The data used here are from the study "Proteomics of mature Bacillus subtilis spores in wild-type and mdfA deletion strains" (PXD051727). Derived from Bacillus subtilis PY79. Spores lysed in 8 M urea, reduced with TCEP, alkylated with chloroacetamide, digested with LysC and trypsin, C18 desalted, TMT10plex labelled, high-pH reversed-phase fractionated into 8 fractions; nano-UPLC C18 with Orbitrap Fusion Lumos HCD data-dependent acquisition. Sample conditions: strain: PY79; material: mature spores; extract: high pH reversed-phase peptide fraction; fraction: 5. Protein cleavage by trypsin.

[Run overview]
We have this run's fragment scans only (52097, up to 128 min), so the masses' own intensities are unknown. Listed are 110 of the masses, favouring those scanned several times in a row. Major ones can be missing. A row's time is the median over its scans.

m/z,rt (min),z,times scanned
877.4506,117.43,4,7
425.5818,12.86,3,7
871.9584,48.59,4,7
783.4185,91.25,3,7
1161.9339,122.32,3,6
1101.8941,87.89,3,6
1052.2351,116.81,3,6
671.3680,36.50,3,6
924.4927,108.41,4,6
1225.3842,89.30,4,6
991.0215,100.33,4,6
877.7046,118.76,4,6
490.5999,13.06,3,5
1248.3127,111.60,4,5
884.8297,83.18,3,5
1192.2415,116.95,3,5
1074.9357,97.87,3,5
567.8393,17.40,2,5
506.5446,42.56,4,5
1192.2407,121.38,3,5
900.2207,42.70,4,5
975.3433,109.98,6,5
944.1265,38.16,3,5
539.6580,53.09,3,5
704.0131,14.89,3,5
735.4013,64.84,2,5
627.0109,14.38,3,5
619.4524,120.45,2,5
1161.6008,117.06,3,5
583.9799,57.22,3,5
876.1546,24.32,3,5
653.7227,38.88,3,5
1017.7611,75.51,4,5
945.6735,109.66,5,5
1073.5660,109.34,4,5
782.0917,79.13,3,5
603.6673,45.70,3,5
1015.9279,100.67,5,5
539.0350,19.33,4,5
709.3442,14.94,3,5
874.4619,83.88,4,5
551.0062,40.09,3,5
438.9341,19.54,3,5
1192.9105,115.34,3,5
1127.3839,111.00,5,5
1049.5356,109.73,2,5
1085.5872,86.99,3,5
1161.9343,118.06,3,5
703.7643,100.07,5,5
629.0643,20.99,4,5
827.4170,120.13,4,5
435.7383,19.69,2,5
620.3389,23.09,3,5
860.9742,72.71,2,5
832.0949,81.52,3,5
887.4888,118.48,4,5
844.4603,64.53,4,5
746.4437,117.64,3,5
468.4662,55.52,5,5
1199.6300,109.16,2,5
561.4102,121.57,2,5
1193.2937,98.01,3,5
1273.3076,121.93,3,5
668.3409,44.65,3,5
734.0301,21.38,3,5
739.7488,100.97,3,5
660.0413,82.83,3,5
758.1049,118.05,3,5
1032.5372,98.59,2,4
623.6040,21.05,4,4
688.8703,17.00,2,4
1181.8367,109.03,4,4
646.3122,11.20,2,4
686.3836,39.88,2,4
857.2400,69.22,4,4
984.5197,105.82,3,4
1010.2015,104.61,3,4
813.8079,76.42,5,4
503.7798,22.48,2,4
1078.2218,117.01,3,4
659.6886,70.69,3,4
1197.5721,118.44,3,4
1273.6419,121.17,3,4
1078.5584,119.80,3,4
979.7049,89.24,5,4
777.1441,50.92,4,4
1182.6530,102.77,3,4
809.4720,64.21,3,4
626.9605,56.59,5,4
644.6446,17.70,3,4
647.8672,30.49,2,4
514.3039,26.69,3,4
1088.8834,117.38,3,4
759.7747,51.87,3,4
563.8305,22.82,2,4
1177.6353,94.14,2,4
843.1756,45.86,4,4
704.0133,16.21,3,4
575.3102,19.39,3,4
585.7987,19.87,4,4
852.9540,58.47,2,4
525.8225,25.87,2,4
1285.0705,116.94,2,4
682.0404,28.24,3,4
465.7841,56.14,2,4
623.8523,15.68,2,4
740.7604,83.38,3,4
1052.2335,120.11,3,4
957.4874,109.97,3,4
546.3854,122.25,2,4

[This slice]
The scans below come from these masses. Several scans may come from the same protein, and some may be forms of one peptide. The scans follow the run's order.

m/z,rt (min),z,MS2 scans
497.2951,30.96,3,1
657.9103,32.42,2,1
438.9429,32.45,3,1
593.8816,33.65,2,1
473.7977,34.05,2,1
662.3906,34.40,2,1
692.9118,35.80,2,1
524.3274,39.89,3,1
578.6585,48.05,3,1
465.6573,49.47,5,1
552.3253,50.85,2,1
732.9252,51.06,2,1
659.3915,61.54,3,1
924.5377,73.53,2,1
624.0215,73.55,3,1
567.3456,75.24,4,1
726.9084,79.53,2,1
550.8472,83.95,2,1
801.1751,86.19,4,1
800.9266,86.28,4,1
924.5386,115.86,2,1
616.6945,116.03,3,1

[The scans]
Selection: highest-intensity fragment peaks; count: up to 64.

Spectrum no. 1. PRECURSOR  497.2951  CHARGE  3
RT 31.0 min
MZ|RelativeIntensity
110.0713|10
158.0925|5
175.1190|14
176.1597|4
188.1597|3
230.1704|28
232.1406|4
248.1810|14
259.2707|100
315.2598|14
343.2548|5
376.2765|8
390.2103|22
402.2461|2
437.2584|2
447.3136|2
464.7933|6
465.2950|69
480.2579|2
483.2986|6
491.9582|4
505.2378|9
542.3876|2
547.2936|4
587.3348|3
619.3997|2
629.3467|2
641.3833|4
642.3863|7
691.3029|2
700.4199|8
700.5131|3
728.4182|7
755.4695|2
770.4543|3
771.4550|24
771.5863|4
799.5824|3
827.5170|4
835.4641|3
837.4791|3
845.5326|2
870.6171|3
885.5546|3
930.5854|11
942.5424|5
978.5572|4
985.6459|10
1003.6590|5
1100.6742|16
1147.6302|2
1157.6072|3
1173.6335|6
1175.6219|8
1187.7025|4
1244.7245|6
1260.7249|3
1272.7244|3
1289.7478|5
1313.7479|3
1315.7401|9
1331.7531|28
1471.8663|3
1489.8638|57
Possible peptides: {"(+229.16)-LK(+229.16)VADN(+0.98)SGAR": "high"}
Fragment matches: y1-NH3 158.09; y1 175.12; intact tag 230.17; a1 315.26; b1 343.25; y4 390.21; y5 505.24; y7 691.30; b2 700.51; a3 771.59; b3 799.58; b4 870.62; b5 985.65; b6 1100.67; y9 1147.63; b7 1187.70; b8 1244.72

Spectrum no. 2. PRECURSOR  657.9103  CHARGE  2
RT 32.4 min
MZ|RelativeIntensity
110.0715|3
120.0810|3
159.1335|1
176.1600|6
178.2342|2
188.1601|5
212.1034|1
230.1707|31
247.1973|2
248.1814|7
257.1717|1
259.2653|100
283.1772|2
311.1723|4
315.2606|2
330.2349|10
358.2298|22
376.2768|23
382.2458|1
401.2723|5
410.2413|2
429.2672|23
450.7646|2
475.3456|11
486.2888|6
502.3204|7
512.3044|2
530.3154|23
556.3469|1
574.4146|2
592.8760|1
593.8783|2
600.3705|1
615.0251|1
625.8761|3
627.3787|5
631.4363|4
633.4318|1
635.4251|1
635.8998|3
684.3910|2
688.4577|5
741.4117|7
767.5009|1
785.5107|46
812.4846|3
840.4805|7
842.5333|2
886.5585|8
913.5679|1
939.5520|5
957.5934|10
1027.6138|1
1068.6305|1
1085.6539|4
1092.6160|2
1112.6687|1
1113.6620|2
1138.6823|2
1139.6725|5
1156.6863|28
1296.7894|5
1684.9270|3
Possible peptides: {"(+229.16)-QATPGGVVK(+229.16)": "high"}
Fragment matches: int PGG 212.10; intact tag 230.17; int PGGV 311.17; a1 330.23; b1 358.23; y1 376.28; a2 401.27; int PGGVV 410.24; b2 429.27; y2 475.35; a3 502.32; b3-H2O 512.30; b3 530.32; y3 574.41; y4 631.44; b5 684.39; y5 688.46; b6 741.41; y6 785.51; a7 812.48; b7 840.48; y7 886.56; b8 939.55; y8 957.59

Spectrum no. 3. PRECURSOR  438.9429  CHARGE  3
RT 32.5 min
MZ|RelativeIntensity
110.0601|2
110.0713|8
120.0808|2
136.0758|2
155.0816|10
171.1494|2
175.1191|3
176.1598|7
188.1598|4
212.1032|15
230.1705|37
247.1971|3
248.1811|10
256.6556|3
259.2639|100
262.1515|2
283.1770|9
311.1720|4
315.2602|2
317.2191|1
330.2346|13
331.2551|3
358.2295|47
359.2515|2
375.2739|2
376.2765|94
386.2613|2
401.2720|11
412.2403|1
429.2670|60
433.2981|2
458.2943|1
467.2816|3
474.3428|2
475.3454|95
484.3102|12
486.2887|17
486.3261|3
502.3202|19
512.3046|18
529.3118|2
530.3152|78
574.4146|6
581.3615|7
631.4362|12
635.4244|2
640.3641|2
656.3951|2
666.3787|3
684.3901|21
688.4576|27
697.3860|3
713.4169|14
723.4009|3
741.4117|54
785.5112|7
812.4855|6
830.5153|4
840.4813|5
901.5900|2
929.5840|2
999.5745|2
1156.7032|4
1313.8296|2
Same neutral mass as scan 2, in a different charge state and at about the same time. Shared peaks include scan 2's b6, b7, y1, y2, y3, y4, y5 and y6.
Possible peptides: {"(+229.16)-QATPGGVVK(+229.16)": "high"}
Fragment matches: int PG 155.08; int PGG 212.10; intact tag 230.17; int PGGV 311.17; a1 330.23; b1 358.23; y1-NH3 359.25; y1 376.28; a2 401.27; b2-NH3 412.24; b2 429.27; y2 475.35; a3 502.32; b3-H2O 512.30; b3 530.32; y3 574.41; y4 631.44; a5 656.40; b5-H2O 666.38; b5 684.39; y5 688.46; a6 713.42; b6-H2O 723.40; b6 741.41; y6 785.51; a7 812.49; b7 840.48

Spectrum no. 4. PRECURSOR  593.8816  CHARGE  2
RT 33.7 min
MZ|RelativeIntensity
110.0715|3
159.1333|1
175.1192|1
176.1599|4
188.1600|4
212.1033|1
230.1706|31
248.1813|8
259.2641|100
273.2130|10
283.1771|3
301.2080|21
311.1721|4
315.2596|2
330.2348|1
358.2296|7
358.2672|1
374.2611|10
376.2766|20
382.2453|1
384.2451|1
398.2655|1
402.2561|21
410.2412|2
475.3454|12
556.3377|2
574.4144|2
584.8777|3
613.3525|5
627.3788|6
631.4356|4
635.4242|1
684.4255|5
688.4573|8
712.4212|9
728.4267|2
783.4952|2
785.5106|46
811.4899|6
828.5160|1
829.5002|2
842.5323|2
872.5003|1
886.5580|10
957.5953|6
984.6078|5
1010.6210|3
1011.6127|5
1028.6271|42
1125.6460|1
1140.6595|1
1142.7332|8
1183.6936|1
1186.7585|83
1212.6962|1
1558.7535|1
Relative to scan 2, this peptide measures about 128.06 Da lighter. Shared peaks include that scan's y1, y2, y3, y4, y5, y6 and y7. Shifted by that mass: that scan's b2 to 301.21 (b1 here), b3 to 402.26 (b2 here), b6 to 613.35 (b5 here), b7 to 712.42 (b6 here), b8 to 811.49 (b7 here).
Possible peptides: {"(+229.16)-ATPGGVVK(+229.16)": "high"}
Fragment matches: int PGG 212.10; intact tag 230.17; a1 273.21; b1 301.21; int PGGV 311.17; y1-H2O 358.27; a2 374.26; y1 376.28; b2-H2O 384.25; b2 402.26; int PGGVV 410.24; y2 475.35; y3 574.41; p-H2O 2+ 584.88; b5 613.35; y4 631.44; a6 684.43; y5 688.46; b6 712.42; a7 783.50; y6 785.51; b7 811.49; y7 886.56; p 1186.76

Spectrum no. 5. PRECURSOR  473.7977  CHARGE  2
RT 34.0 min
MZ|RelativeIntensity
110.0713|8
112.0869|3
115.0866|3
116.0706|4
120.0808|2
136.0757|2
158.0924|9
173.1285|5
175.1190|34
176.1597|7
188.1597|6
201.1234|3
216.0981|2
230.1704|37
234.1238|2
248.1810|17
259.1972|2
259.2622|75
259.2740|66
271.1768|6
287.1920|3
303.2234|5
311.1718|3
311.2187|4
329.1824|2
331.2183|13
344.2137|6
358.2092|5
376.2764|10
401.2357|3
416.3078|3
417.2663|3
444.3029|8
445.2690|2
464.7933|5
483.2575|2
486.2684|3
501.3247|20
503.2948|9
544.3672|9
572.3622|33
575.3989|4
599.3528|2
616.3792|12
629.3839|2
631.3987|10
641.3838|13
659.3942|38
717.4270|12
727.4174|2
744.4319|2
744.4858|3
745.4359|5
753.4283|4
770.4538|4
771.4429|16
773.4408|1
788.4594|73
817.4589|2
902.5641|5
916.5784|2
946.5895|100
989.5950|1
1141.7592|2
Possible peptides: {"(+229.16)-TIGASLR": "high"}
Fragment matches: immonium R-NH3 112.09; y1-NH3 158.09; y1 175.12; int GAS 216.10; intact tag 230.17; y2-NH3 271.18; a1 303.22; int IGAS 329.18; b1 331.22; y3-NH3 358.21; a2 416.31; b2 444.30; p-H2O 2+ 464.79; y5-NH3 486.27; b3 501.32; y5 503.29; a4 544.37; b4 572.36; y6-NH3 599.35; y6 616.38; a5 631.40; b5-H2O 641.38; b5 659.39; p 946.59

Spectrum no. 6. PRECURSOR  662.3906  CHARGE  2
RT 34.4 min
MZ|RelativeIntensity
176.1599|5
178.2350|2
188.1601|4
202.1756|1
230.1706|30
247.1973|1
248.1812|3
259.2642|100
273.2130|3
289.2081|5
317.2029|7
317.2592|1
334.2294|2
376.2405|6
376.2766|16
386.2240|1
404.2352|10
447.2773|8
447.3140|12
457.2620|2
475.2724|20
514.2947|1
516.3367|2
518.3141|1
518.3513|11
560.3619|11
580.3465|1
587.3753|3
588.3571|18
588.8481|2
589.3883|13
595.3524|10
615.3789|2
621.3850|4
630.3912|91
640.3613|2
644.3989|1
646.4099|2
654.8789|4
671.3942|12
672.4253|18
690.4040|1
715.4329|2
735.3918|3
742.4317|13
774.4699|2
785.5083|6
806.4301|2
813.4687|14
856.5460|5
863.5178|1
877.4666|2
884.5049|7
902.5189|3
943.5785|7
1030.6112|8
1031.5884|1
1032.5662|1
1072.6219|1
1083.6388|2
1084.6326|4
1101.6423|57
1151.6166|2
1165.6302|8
Possible peptides: {"(+229.16)-SSALM(+15.99)AAAK(+229.16)": "high"}
Fragment matches: intact tag 230.17; a1 289.21; b1 317.20; a2 376.24; y1 376.28; b2-H2O 386.22; b2 404.24; a3 447.28; y2 447.31; b3-H2O 457.26; b3 475.27; y3 518.35; a4 560.36; b4 588.36; y4 589.39; p-CH4SO 2+ 630.39; b5-CH4SO 671.39; y5-CH4SO 672.43; b5 735.39; b6-CH4SO 742.43; y6-CH4SO 785.51; b6 806.43; b7-CH4SO 813.47; y7-CH4SO 856.55; b7 877.47; b8-CH4SO 884.50; y8-CH4SO 943.58

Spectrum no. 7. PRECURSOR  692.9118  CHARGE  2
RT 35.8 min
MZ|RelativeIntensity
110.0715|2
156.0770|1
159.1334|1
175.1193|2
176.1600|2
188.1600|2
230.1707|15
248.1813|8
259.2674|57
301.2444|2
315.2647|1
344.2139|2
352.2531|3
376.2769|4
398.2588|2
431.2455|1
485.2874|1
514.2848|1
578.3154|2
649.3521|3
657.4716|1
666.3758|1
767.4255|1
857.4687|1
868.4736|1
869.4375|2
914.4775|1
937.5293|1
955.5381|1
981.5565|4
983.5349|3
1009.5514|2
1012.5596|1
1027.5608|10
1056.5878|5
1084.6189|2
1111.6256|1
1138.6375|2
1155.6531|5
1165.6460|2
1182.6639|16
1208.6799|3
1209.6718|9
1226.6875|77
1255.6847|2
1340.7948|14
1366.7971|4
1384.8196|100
Possible peptides: no confident match

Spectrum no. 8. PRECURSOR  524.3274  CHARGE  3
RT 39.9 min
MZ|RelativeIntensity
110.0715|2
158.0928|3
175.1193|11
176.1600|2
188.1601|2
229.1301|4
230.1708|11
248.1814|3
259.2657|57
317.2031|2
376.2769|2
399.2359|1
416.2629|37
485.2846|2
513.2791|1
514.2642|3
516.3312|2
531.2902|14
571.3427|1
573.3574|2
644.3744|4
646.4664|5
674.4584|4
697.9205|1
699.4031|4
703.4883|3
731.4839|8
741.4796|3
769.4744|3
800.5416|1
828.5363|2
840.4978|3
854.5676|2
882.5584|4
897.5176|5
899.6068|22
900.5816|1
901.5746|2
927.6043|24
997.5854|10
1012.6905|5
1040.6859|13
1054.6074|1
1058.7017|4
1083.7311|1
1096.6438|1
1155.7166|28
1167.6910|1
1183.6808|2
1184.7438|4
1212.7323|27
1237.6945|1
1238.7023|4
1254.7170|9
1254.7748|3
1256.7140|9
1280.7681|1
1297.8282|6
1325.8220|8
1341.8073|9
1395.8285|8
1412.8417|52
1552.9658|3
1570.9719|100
Possible peptides: {"(+229.16)-SVDLELPIVK(+229.16)": "medium"}
Fragment matches: intact tag 230.17; b1 317.20; y1 376.28; b2 416.26; b3-H2O 513.28; b3 531.29; b4 644.37; y6 927.60; y7 1040.69; b8 1096.64; y8 1155.72; y9 1254.77; p 1570.97

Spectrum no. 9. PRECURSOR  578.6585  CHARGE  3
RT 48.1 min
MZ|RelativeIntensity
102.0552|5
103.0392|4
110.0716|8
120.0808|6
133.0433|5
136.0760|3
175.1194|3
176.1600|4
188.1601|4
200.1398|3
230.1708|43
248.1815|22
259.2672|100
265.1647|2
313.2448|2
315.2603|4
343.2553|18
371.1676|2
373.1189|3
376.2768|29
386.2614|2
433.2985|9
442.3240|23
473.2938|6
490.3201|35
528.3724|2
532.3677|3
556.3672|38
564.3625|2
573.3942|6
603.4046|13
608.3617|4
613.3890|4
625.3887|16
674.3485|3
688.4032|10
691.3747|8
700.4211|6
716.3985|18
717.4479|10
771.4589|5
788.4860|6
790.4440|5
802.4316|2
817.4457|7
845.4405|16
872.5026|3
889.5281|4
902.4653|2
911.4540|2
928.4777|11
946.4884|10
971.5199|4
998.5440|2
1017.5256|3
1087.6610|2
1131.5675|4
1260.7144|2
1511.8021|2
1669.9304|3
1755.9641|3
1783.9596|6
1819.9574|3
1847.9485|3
Possible peptides: {"(+229.16)-LVNC(+57.02)ETANLNK(+229.16)": "high"}
Fragment matches: immonium E 102.06; immonium C(cam) 133.04; intact tag 230.17; a1 315.26; b1 343.26; y1 376.28; b2 442.32; y2-NH3 473.29; y2 490.32; a3 528.37; b3 556.37; y3 603.40; a4 688.40; y4-NH3 700.42; b4 716.40; y4 717.45; y5-NH3 771.46; y5 788.49; a5 817.45; b5 845.44; y6-NH3 872.50; y6 889.53; b6-H2O 928.48; b6 946.49; b7 1017.53; b8 1131.57

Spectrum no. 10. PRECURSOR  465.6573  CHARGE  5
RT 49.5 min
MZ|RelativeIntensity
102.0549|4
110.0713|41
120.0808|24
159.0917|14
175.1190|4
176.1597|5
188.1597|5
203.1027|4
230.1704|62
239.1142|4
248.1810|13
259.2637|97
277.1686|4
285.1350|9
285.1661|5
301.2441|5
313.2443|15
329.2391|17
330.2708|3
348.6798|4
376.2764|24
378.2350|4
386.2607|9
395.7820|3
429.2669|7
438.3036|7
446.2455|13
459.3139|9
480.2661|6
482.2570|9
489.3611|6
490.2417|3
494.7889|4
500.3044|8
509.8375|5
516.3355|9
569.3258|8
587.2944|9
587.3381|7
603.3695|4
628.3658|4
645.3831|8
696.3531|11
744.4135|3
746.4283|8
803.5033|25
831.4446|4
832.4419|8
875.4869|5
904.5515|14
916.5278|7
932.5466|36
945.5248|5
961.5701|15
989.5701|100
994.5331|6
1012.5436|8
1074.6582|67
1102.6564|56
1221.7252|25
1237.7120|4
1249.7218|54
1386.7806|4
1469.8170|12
Possible peptides: no reliable match

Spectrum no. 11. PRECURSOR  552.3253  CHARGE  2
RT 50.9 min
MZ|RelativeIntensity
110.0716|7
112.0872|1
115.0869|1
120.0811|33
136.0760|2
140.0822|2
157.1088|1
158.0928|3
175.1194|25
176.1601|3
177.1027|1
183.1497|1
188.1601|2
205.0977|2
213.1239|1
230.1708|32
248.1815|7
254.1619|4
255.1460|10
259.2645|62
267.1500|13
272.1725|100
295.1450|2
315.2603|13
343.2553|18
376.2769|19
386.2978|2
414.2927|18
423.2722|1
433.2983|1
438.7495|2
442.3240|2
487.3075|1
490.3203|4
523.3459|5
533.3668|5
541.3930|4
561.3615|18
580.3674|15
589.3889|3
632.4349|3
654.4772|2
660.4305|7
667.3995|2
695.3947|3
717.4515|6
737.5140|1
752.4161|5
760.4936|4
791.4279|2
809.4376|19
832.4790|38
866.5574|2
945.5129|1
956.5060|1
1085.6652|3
Possible peptides: {"(+229.16)-IAFVGDPR": "high"}
Fragment matches: immonium R-NH3 112.09; immonium F 120.08; y1-H2O 157.11; y1-NH3 158.09; y1 175.12; intact tag 230.17; y2-H2O 254.16; y2-NH3 255.15; y2 272.17; a1 315.26; b1 343.26; a2 386.30; b2 414.29; a3 533.37; b3 561.36; a4 632.43; b4 660.43; b5 717.45; b6 832.48

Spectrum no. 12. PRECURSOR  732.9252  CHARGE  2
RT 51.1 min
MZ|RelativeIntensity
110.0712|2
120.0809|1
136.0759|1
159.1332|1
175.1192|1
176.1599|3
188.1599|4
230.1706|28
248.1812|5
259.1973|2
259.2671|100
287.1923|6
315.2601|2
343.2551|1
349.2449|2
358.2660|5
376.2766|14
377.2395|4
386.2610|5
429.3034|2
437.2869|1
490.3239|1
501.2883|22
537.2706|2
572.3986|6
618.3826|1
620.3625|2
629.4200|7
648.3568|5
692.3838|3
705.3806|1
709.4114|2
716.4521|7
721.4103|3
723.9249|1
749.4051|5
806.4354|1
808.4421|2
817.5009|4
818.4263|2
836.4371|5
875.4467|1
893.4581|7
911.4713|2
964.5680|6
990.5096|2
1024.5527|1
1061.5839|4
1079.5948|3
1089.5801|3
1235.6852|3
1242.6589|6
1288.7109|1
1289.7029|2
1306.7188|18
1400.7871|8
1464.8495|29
Possible peptides: {"(+229.16)-GVDFTSGPVK(+229.16)": "high"}
Fragment matches: immonium F 120.08; intact tag 230.17; a1 259.20; b1 287.19; a2 358.27; y1 376.28; b2 386.26; b3 501.29; y3 572.40; a4 620.36; y4 629.42; b4 648.36; y5 716.45; a5 721.41; p-H2O 2+ 723.92; b5 749.41; a6 808.44; y6 817.50; b6-H2O 818.43; b6 836.44; b7-H2O 875.45; b7 893.46; y7 964.57; b8 990.51; y8-H2O 1061.58; y8 1079.59; b9 1089.58; p 1464.85

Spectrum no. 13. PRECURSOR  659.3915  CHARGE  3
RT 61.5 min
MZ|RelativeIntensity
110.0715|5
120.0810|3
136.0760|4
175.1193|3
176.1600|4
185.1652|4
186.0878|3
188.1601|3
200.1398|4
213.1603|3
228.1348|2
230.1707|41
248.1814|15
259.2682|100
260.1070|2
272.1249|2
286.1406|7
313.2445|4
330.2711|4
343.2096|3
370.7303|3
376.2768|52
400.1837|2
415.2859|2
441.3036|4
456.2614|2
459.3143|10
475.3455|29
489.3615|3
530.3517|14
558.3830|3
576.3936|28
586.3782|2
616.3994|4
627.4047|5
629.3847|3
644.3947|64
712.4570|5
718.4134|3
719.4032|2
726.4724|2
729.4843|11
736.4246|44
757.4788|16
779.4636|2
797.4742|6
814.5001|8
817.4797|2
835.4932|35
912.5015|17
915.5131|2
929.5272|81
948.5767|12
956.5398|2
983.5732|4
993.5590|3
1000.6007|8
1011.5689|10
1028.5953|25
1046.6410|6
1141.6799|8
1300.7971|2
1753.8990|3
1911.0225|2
Possible peptides: {"K(+229.16)TANIGDVIVC(+57.02)TVK(+229.16)": "medium", "(+229.16)-KTANIGDVIVC(+57.02)TVK(+229.16)": "very low"}
The site of the modification is ambiguous.
Fragment matches (first sequence): int VI-CO 185.17; int AN 186.09; int NI-CO 200.14; int VI 213.16; int NI 228.13; intact tag 230.17; int VC(+57.02) 260.11; int GDV 272.12; int IGD 286.14; a1 330.27; b5-NH3 2+ 370.73; y1 376.28; int NIGD 400.18; b2-H2O 441.30; b7-H2O 2+ 456.26; b2 459.31; y2 475.35; b3 530.35; y3-H2O 558.38; y3 576.39; a4 616.40; b4 644.39; y4-H2O 718.41; y4-NH3 719.40; a5 729.48; y4 736.42; b5 757.48; b6-NH3 797.47; b6 814.50; y5-H2O 817.48; y5 835.49; b7-NH3 912.50; b7 929.53; y6 948.58; a8 1000.60; b8-NH3 1011.57; b8 1028.60; b9 1141.68

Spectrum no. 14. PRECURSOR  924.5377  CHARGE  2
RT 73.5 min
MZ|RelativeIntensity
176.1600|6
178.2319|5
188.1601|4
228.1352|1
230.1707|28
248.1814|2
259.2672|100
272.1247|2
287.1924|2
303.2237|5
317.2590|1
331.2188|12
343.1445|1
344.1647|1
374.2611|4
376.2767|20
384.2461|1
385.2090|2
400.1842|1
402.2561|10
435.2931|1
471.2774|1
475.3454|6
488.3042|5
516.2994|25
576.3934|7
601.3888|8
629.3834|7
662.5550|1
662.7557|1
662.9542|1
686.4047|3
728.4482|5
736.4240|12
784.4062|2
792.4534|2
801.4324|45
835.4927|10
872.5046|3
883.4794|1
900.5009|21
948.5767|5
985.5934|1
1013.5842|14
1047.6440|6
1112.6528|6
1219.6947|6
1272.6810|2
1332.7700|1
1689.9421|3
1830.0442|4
Possible peptides: {"(+229.16)-TANIGDVIVC(+57.02)TVK(+229.16)": "high"}
Fragment matches: int NI 228.14; intact tag 230.17; int GDV 272.12; a1 303.22; b1 331.22; a2 374.26; y1 376.28; b2-H2O 384.25; int IGDV 385.21; int NIGD 400.18; b2 402.26; y2 475.35; a3 488.30; b3 516.30; y3 576.39; a4 601.39; b4 629.38; b5 686.40; y4 736.42; b6-NH3 784.41; b6 801.43; y5 835.49; a7 872.50; b7-NH3 883.48; b7 900.50; y6 948.58; a8 985.59; b8 1013.58; y7 1047.64; b9 1112.65; y9 1219.69; b10 1272.68; y10 1332.77

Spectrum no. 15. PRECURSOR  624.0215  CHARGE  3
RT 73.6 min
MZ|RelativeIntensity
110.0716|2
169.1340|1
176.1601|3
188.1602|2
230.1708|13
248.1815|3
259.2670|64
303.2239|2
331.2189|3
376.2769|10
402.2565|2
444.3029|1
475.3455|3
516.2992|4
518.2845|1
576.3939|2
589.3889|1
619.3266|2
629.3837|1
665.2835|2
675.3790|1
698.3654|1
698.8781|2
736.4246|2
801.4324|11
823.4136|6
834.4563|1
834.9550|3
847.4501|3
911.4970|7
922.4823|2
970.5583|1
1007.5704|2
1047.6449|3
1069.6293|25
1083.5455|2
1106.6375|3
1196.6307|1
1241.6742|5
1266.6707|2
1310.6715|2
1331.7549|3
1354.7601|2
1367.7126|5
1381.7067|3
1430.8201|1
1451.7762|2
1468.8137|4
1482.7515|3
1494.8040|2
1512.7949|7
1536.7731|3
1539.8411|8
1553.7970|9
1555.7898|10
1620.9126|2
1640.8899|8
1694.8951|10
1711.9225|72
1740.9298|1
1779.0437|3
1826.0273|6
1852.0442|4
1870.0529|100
Possible peptides: {"(+229.16)-TANIGDVIVC(+57.02)TVK(+229.16) with a sodium ion in place of a proton (+21.982 Da) (unlocalised)": "low"}
Fragment matches: intact tag 230.17; a1 303.22; b1 331.22; y1 376.28; b2 402.26; y2 475.35; b3 516.30; y3 576.39; b4 629.38; y4 736.42; b6 823.41; b7 922.48; y7 1047.64; y9 1241.67; y10 1354.76; y11-NH3 1451.78; y11 1468.81; y12 1539.84; p 1870.05

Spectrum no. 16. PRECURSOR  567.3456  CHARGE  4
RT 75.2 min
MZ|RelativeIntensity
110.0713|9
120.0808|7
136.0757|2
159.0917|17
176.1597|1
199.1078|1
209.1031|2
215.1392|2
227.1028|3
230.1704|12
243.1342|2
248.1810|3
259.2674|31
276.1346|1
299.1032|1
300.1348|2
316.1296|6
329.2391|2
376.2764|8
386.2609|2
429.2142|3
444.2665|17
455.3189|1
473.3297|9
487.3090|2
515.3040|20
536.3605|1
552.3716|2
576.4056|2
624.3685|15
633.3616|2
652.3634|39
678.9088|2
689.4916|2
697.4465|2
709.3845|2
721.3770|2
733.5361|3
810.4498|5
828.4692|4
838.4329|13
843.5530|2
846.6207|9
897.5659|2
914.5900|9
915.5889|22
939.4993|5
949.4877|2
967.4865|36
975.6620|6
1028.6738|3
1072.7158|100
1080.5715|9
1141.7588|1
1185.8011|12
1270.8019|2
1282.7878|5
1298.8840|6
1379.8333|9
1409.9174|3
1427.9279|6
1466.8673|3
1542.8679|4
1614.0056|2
Possible peptides: {"(+229.16)-VDAHWELIPEIK(+229.16)K(+229.16) selected as M+1": "high"}
Fragment matches: immonium H 110.07; immonium W 159.09; int PE-CO 199.11; int AH 209.10; int EL-CO 215.14; int PE 227.10; intact tag 230.17; int EL 243.13; int WE 316.13; b1 329.24; y1 376.28; int WEL 429.21; b2 444.27; a3 487.31; b3 515.30; a4 624.37; b4 652.36; int PEIK(+229.16) 697.45; y2 733.54; y3 846.62; b6 967.49; y4 975.66; y5 1072.72; b7 1080.57; y6 1185.80; y7 1298.88; y8-H2O 1409.92; y8 1427.93; y9 1614.01

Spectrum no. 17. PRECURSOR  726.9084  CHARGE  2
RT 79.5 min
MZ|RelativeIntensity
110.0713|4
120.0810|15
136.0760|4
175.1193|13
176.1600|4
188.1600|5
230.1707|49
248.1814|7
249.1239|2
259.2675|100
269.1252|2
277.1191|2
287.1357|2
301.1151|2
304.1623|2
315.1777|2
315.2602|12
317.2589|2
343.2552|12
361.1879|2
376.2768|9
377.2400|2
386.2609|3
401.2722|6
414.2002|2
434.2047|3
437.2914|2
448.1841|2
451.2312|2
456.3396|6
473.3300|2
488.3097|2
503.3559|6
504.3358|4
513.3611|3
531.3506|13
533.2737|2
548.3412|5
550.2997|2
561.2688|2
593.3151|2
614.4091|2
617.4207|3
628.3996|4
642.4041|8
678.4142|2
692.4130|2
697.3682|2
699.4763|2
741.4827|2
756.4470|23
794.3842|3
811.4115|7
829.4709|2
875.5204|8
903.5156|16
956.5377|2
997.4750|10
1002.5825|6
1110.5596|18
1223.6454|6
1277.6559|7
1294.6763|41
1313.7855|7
Possible peptides: {"(+229.16)-ILGENFVFER": "high"}
Fragment matches: immonium F 120.08; y1 175.12; intact tag 230.17; y2-NH3 287.14; int GEN 301.12; y2 304.16; a1 315.26; b1 343.26; int NFV 361.19; int LGEN 414.20; y3-NH3 434.20; int GENF 448.18; y3 451.23; b2 456.34; b3 513.36; y4-NH3 533.27; y4 550.30; a4 614.41; b4 642.40; y5 697.37; b5 756.45; y6-NH3 794.38; y6 811.41; a6 875.52; b6 903.52; y8 997.48; b7 1002.58; y9 1110.56

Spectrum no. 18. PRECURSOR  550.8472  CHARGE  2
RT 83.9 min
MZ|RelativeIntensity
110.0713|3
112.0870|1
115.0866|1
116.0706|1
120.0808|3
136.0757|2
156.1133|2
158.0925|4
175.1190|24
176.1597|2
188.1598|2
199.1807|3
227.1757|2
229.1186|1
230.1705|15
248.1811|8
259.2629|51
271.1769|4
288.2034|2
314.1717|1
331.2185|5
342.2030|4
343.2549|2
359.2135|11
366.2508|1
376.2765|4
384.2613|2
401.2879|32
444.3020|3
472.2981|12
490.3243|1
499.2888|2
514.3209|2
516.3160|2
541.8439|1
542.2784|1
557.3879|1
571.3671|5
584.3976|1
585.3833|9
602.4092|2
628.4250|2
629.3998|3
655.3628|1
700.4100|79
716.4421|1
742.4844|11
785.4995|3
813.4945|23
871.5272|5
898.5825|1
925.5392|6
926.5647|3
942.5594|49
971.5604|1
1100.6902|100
Possible peptides: {"(+229.16)-ELLDLLR": "fairly high"}
Fragment matches: immonium R-NH3 112.09; y1-NH3 158.09; y1 175.12; int LL-CO 199.18; int LL 227.18; int LD 229.12; intact tag 230.17; y2-NH3 271.18; y2 288.20; a1 331.22; int LLD 342.20; b1 359.21; y3-NH3 384.26; y3 401.29; a2 444.30; b2 472.30; y4-NH3 499.29; y4 516.32; p-H2O 2+ 541.84; a3 557.39; b3 585.38; y5 629.40; b4 700.41; y6 742.48; a5 785.50; b5 813.49; p 1100.69

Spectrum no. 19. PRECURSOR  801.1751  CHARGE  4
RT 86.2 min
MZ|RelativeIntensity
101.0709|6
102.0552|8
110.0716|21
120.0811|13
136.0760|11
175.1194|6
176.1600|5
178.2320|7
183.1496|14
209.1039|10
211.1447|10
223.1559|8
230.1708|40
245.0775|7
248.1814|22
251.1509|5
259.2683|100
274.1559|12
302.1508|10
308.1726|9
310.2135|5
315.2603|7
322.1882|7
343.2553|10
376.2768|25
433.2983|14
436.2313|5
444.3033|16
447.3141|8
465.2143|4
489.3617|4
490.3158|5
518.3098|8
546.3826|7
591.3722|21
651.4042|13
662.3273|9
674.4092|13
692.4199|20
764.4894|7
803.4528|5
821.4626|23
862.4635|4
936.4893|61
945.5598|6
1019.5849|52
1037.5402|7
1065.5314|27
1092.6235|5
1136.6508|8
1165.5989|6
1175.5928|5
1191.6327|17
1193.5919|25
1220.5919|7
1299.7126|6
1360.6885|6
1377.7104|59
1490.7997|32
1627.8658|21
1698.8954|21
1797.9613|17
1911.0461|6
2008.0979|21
Possible peptides: {"(+229.16)-LTFTEDEQPIVAHIWGDK(+229.16)PENFR selected as M+1": "high"}
Fragment matches: immonium Q 101.07; immonium E 102.06; immonium H 110.07; immonium F 120.08; y1 175.12; int PI-CO 183.15; int AH 209.10; int PI 211.14; int HI-CO 223.16; intact tag 230.17; int ED 245.08; int HI 251.15; int VAH 308.17; int PIV 310.21; a1 315.26; y2 322.19; b1 343.26; y3 436.23; b2 444.30; int PIVAH 518.31; b3 591.37; y5 662.33; b4-H2O 674.41; b4 692.42; b5-H2O 803.45; b5 821.46; b6 936.49; y6 1019.58; a7 1037.54; b7 1065.53; a8 1165.60; y8 1191.63; b8 1193.59; y9-NH3 1360.69; y9 1377.71; y10 1490.80; y11 1627.87; y12 1698.90; y13 1797.96; y14 1911.05; y15 2008.10

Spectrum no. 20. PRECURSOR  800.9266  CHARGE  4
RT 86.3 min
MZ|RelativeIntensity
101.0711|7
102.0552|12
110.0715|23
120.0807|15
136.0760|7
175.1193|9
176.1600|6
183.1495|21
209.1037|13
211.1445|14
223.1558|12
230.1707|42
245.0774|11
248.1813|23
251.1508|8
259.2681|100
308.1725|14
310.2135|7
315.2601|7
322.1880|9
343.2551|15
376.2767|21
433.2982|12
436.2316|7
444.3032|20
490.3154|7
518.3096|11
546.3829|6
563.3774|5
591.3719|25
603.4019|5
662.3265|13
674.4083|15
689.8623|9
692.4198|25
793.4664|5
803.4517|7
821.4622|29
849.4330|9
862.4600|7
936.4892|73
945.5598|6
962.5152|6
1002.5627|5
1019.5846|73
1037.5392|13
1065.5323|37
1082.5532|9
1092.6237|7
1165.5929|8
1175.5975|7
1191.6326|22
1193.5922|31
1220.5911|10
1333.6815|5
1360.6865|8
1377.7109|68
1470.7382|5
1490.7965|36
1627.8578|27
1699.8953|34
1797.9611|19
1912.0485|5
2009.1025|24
Possible peptides: {"(+229.16)-LTFTEDEQPIVAHIWGDK(+229.16)PENFR": "high"}
Fragment matches: immonium Q 101.07; immonium E 102.06; immonium H 110.07; immonium F 120.08; y1 175.12; int PI-CO 183.15; int AH 209.10; int PI 211.14; int HI-CO 223.16; intact tag 230.17; int ED 245.08; int HI 251.15; int VAH 308.17; int PIV 310.21; a1 315.26; y2 322.19; b1 343.26; y3 436.23; b2 444.30; int PIVAH 518.31; a3 563.38; b3 591.37; y5 662.33; b4-H2O 674.41; b4 692.42; a5 793.47; b5-H2O 803.45; b5 821.46; b6 936.49; y6-NH3 1002.56; y6 1019.58; a7 1037.54; b7 1065.53; b17-H2O 2+ 1082.55; a8 1165.59; y8 1191.63; b8 1193.59; y9-NH3 1360.69; y9 1377.71; y10 1490.80; y11 1627.86; y13 1797.96

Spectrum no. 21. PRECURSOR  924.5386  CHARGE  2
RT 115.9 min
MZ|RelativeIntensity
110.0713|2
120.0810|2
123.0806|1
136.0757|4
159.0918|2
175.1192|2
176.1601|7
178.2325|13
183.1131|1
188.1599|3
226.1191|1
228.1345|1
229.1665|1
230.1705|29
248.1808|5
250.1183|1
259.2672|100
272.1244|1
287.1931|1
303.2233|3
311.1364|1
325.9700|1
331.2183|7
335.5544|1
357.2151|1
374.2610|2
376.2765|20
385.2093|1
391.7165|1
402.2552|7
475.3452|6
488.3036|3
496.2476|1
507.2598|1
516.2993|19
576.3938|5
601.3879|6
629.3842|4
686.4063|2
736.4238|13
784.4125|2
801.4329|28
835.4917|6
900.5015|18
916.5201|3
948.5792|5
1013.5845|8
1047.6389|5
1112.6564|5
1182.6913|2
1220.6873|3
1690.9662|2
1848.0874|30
The same precursor as scan 14, but 42 min later. Recurring here: scan 14's b9, y1, y2, y3, y4, y5, y6 and y7.
Possible peptides: {"(+229.16)-TANIGDVIVC(+57.02)TVK(+229.16)": "high"}
Fragment matches: int NI 228.13; intact tag 230.17; int GDV 272.12; a1 303.22; b1 331.22; a2 374.26; y1 376.28; int IGDV 385.21; b2 402.26; y2 475.35; a3 488.30; b3 516.30; y3 576.39; a4 601.39; b4 629.38; b5 686.41; y4 736.42; b6-NH3 784.41; b6 801.43; y5 835.49; b7 900.50; y6 948.58; b8 1013.58; y7 1047.64; b9 1112.66

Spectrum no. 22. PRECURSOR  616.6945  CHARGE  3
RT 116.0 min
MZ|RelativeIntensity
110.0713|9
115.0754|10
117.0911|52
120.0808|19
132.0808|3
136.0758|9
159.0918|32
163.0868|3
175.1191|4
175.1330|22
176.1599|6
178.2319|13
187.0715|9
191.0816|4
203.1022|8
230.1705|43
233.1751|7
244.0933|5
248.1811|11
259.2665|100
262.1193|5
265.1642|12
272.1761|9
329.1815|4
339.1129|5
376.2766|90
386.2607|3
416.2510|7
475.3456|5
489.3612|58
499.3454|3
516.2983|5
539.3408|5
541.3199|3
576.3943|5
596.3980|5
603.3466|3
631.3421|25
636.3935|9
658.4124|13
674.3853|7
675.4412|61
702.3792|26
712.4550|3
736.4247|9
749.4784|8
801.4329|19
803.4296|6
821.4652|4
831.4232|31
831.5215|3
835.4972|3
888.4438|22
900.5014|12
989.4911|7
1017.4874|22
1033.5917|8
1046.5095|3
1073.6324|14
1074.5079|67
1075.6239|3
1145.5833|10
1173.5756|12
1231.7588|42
Same neutral mass as scan 14, in a different charge state, but 42 min later. Shared peaks include that scan's b3, b6, b7, y1, y2, y3, y4 and y5.
Possible peptides: {"(+229.16)-TANIGDVIVC(+57.02)TVK(+229.16)": "fairly high"}
Fragment matches: intact tag 230.17; y1 376.28; y2 475.35; b3 516.30; y3 576.39; y4 736.42; b6 801.43; y5 835.50; b7 900.50

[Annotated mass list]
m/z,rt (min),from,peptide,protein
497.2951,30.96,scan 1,(+229.16)-LK(+229.16)VADN(+0.98)SGAR,rplN
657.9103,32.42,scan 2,(+229.16)-QATPGGVVK(+229.16),rplN
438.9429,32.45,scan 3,(+229.16)-QATPGGVVK(+229.16),rplN
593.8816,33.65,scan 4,(+229.16)-ATPGGVVK(+229.16),rplN
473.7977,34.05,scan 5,(+229.16)-TIGASLR,whiA
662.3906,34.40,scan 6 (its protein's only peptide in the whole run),(+229.16)-SSALM(+15.99)AAAK(+229.16),ydbO (rests on one peptide)
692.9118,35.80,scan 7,no label,-
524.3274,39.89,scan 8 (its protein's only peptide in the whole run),(+229.16)-SVDLELPIVK(+229.16) (uncertain),"Sortase A LPXTG specific (A0AAP1H5T6), if the peptide is right (rests on one peptide)"
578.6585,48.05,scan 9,(+229.16)-LVNC(+57.02)ETANLNK(+229.16),whiA
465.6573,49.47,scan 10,no label,-
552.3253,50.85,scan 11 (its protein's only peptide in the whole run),(+229.16)-IAFVGDPR,yqcI (rests on one peptide)
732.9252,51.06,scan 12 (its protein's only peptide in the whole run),(+229.16)-GVDFTSGPVK(+229.16),ecfT (rests on one peptide)
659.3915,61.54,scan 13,K(+229.16)TANIGDVIVC(+57.02)TVK(+229.16) (site uncertain),rplN
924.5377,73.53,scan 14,(+229.16)-TANIGDVIVC(+57.02)TVK(+229.16),rplN
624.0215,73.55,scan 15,(+229.16)-TANIGDVIVC(+57.02)TVK(+229.16) with a sodium ion in place of a proton (+21.982 Da); the site is not settled (only a guess),"rplN, if the peptide is right"
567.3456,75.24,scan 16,(+229.16)-VDAHWELIPEIK(+229.16)K(+229.16) selected as M+1,dus2
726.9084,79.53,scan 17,(+229.16)-ILGENFVFER,whiA
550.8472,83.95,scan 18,(+229.16)-ELLDLLR,dus2
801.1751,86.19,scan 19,(+229.16)-LTFTEDEQPIVAHIWGDK(+229.16)PENFR selected as M+1,dus2
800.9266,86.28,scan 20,(+229.16)-LTFTEDEQPIVAHIWGDK(+229.16)PENFR,dus2
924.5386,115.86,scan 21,(+229.16)-TANIGDVIVC(+57.02)TVK(+229.16),rplN
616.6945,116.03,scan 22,(+229.16)-TANIGDVIVC(+57.02)TVK(+229.16),rplN

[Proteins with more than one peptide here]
- Scans 1, 2, 3, 4, 13, 14, 21 and 22: 5 peptides of Large ribosomal subunit protein uL14 (rplN, P12875). These scans cover residues 8-17 and 31-53 of its 122 residues. Scan 15 may belong here too.
- Scans 5, 9 and 17: 3 peptides of Probable cell division protein WhiA (whiA, O06975). These scans cover residues 102-111 and 223-240 of its 316 residues.
- Scans 16, 18, 19 and 20: 3 peptides of Probable tRNA-dihydrouridine synthase 2 (dus2, O31546). These scans cover residues 63-85, 182-194 and 253-259 of its 325 residues.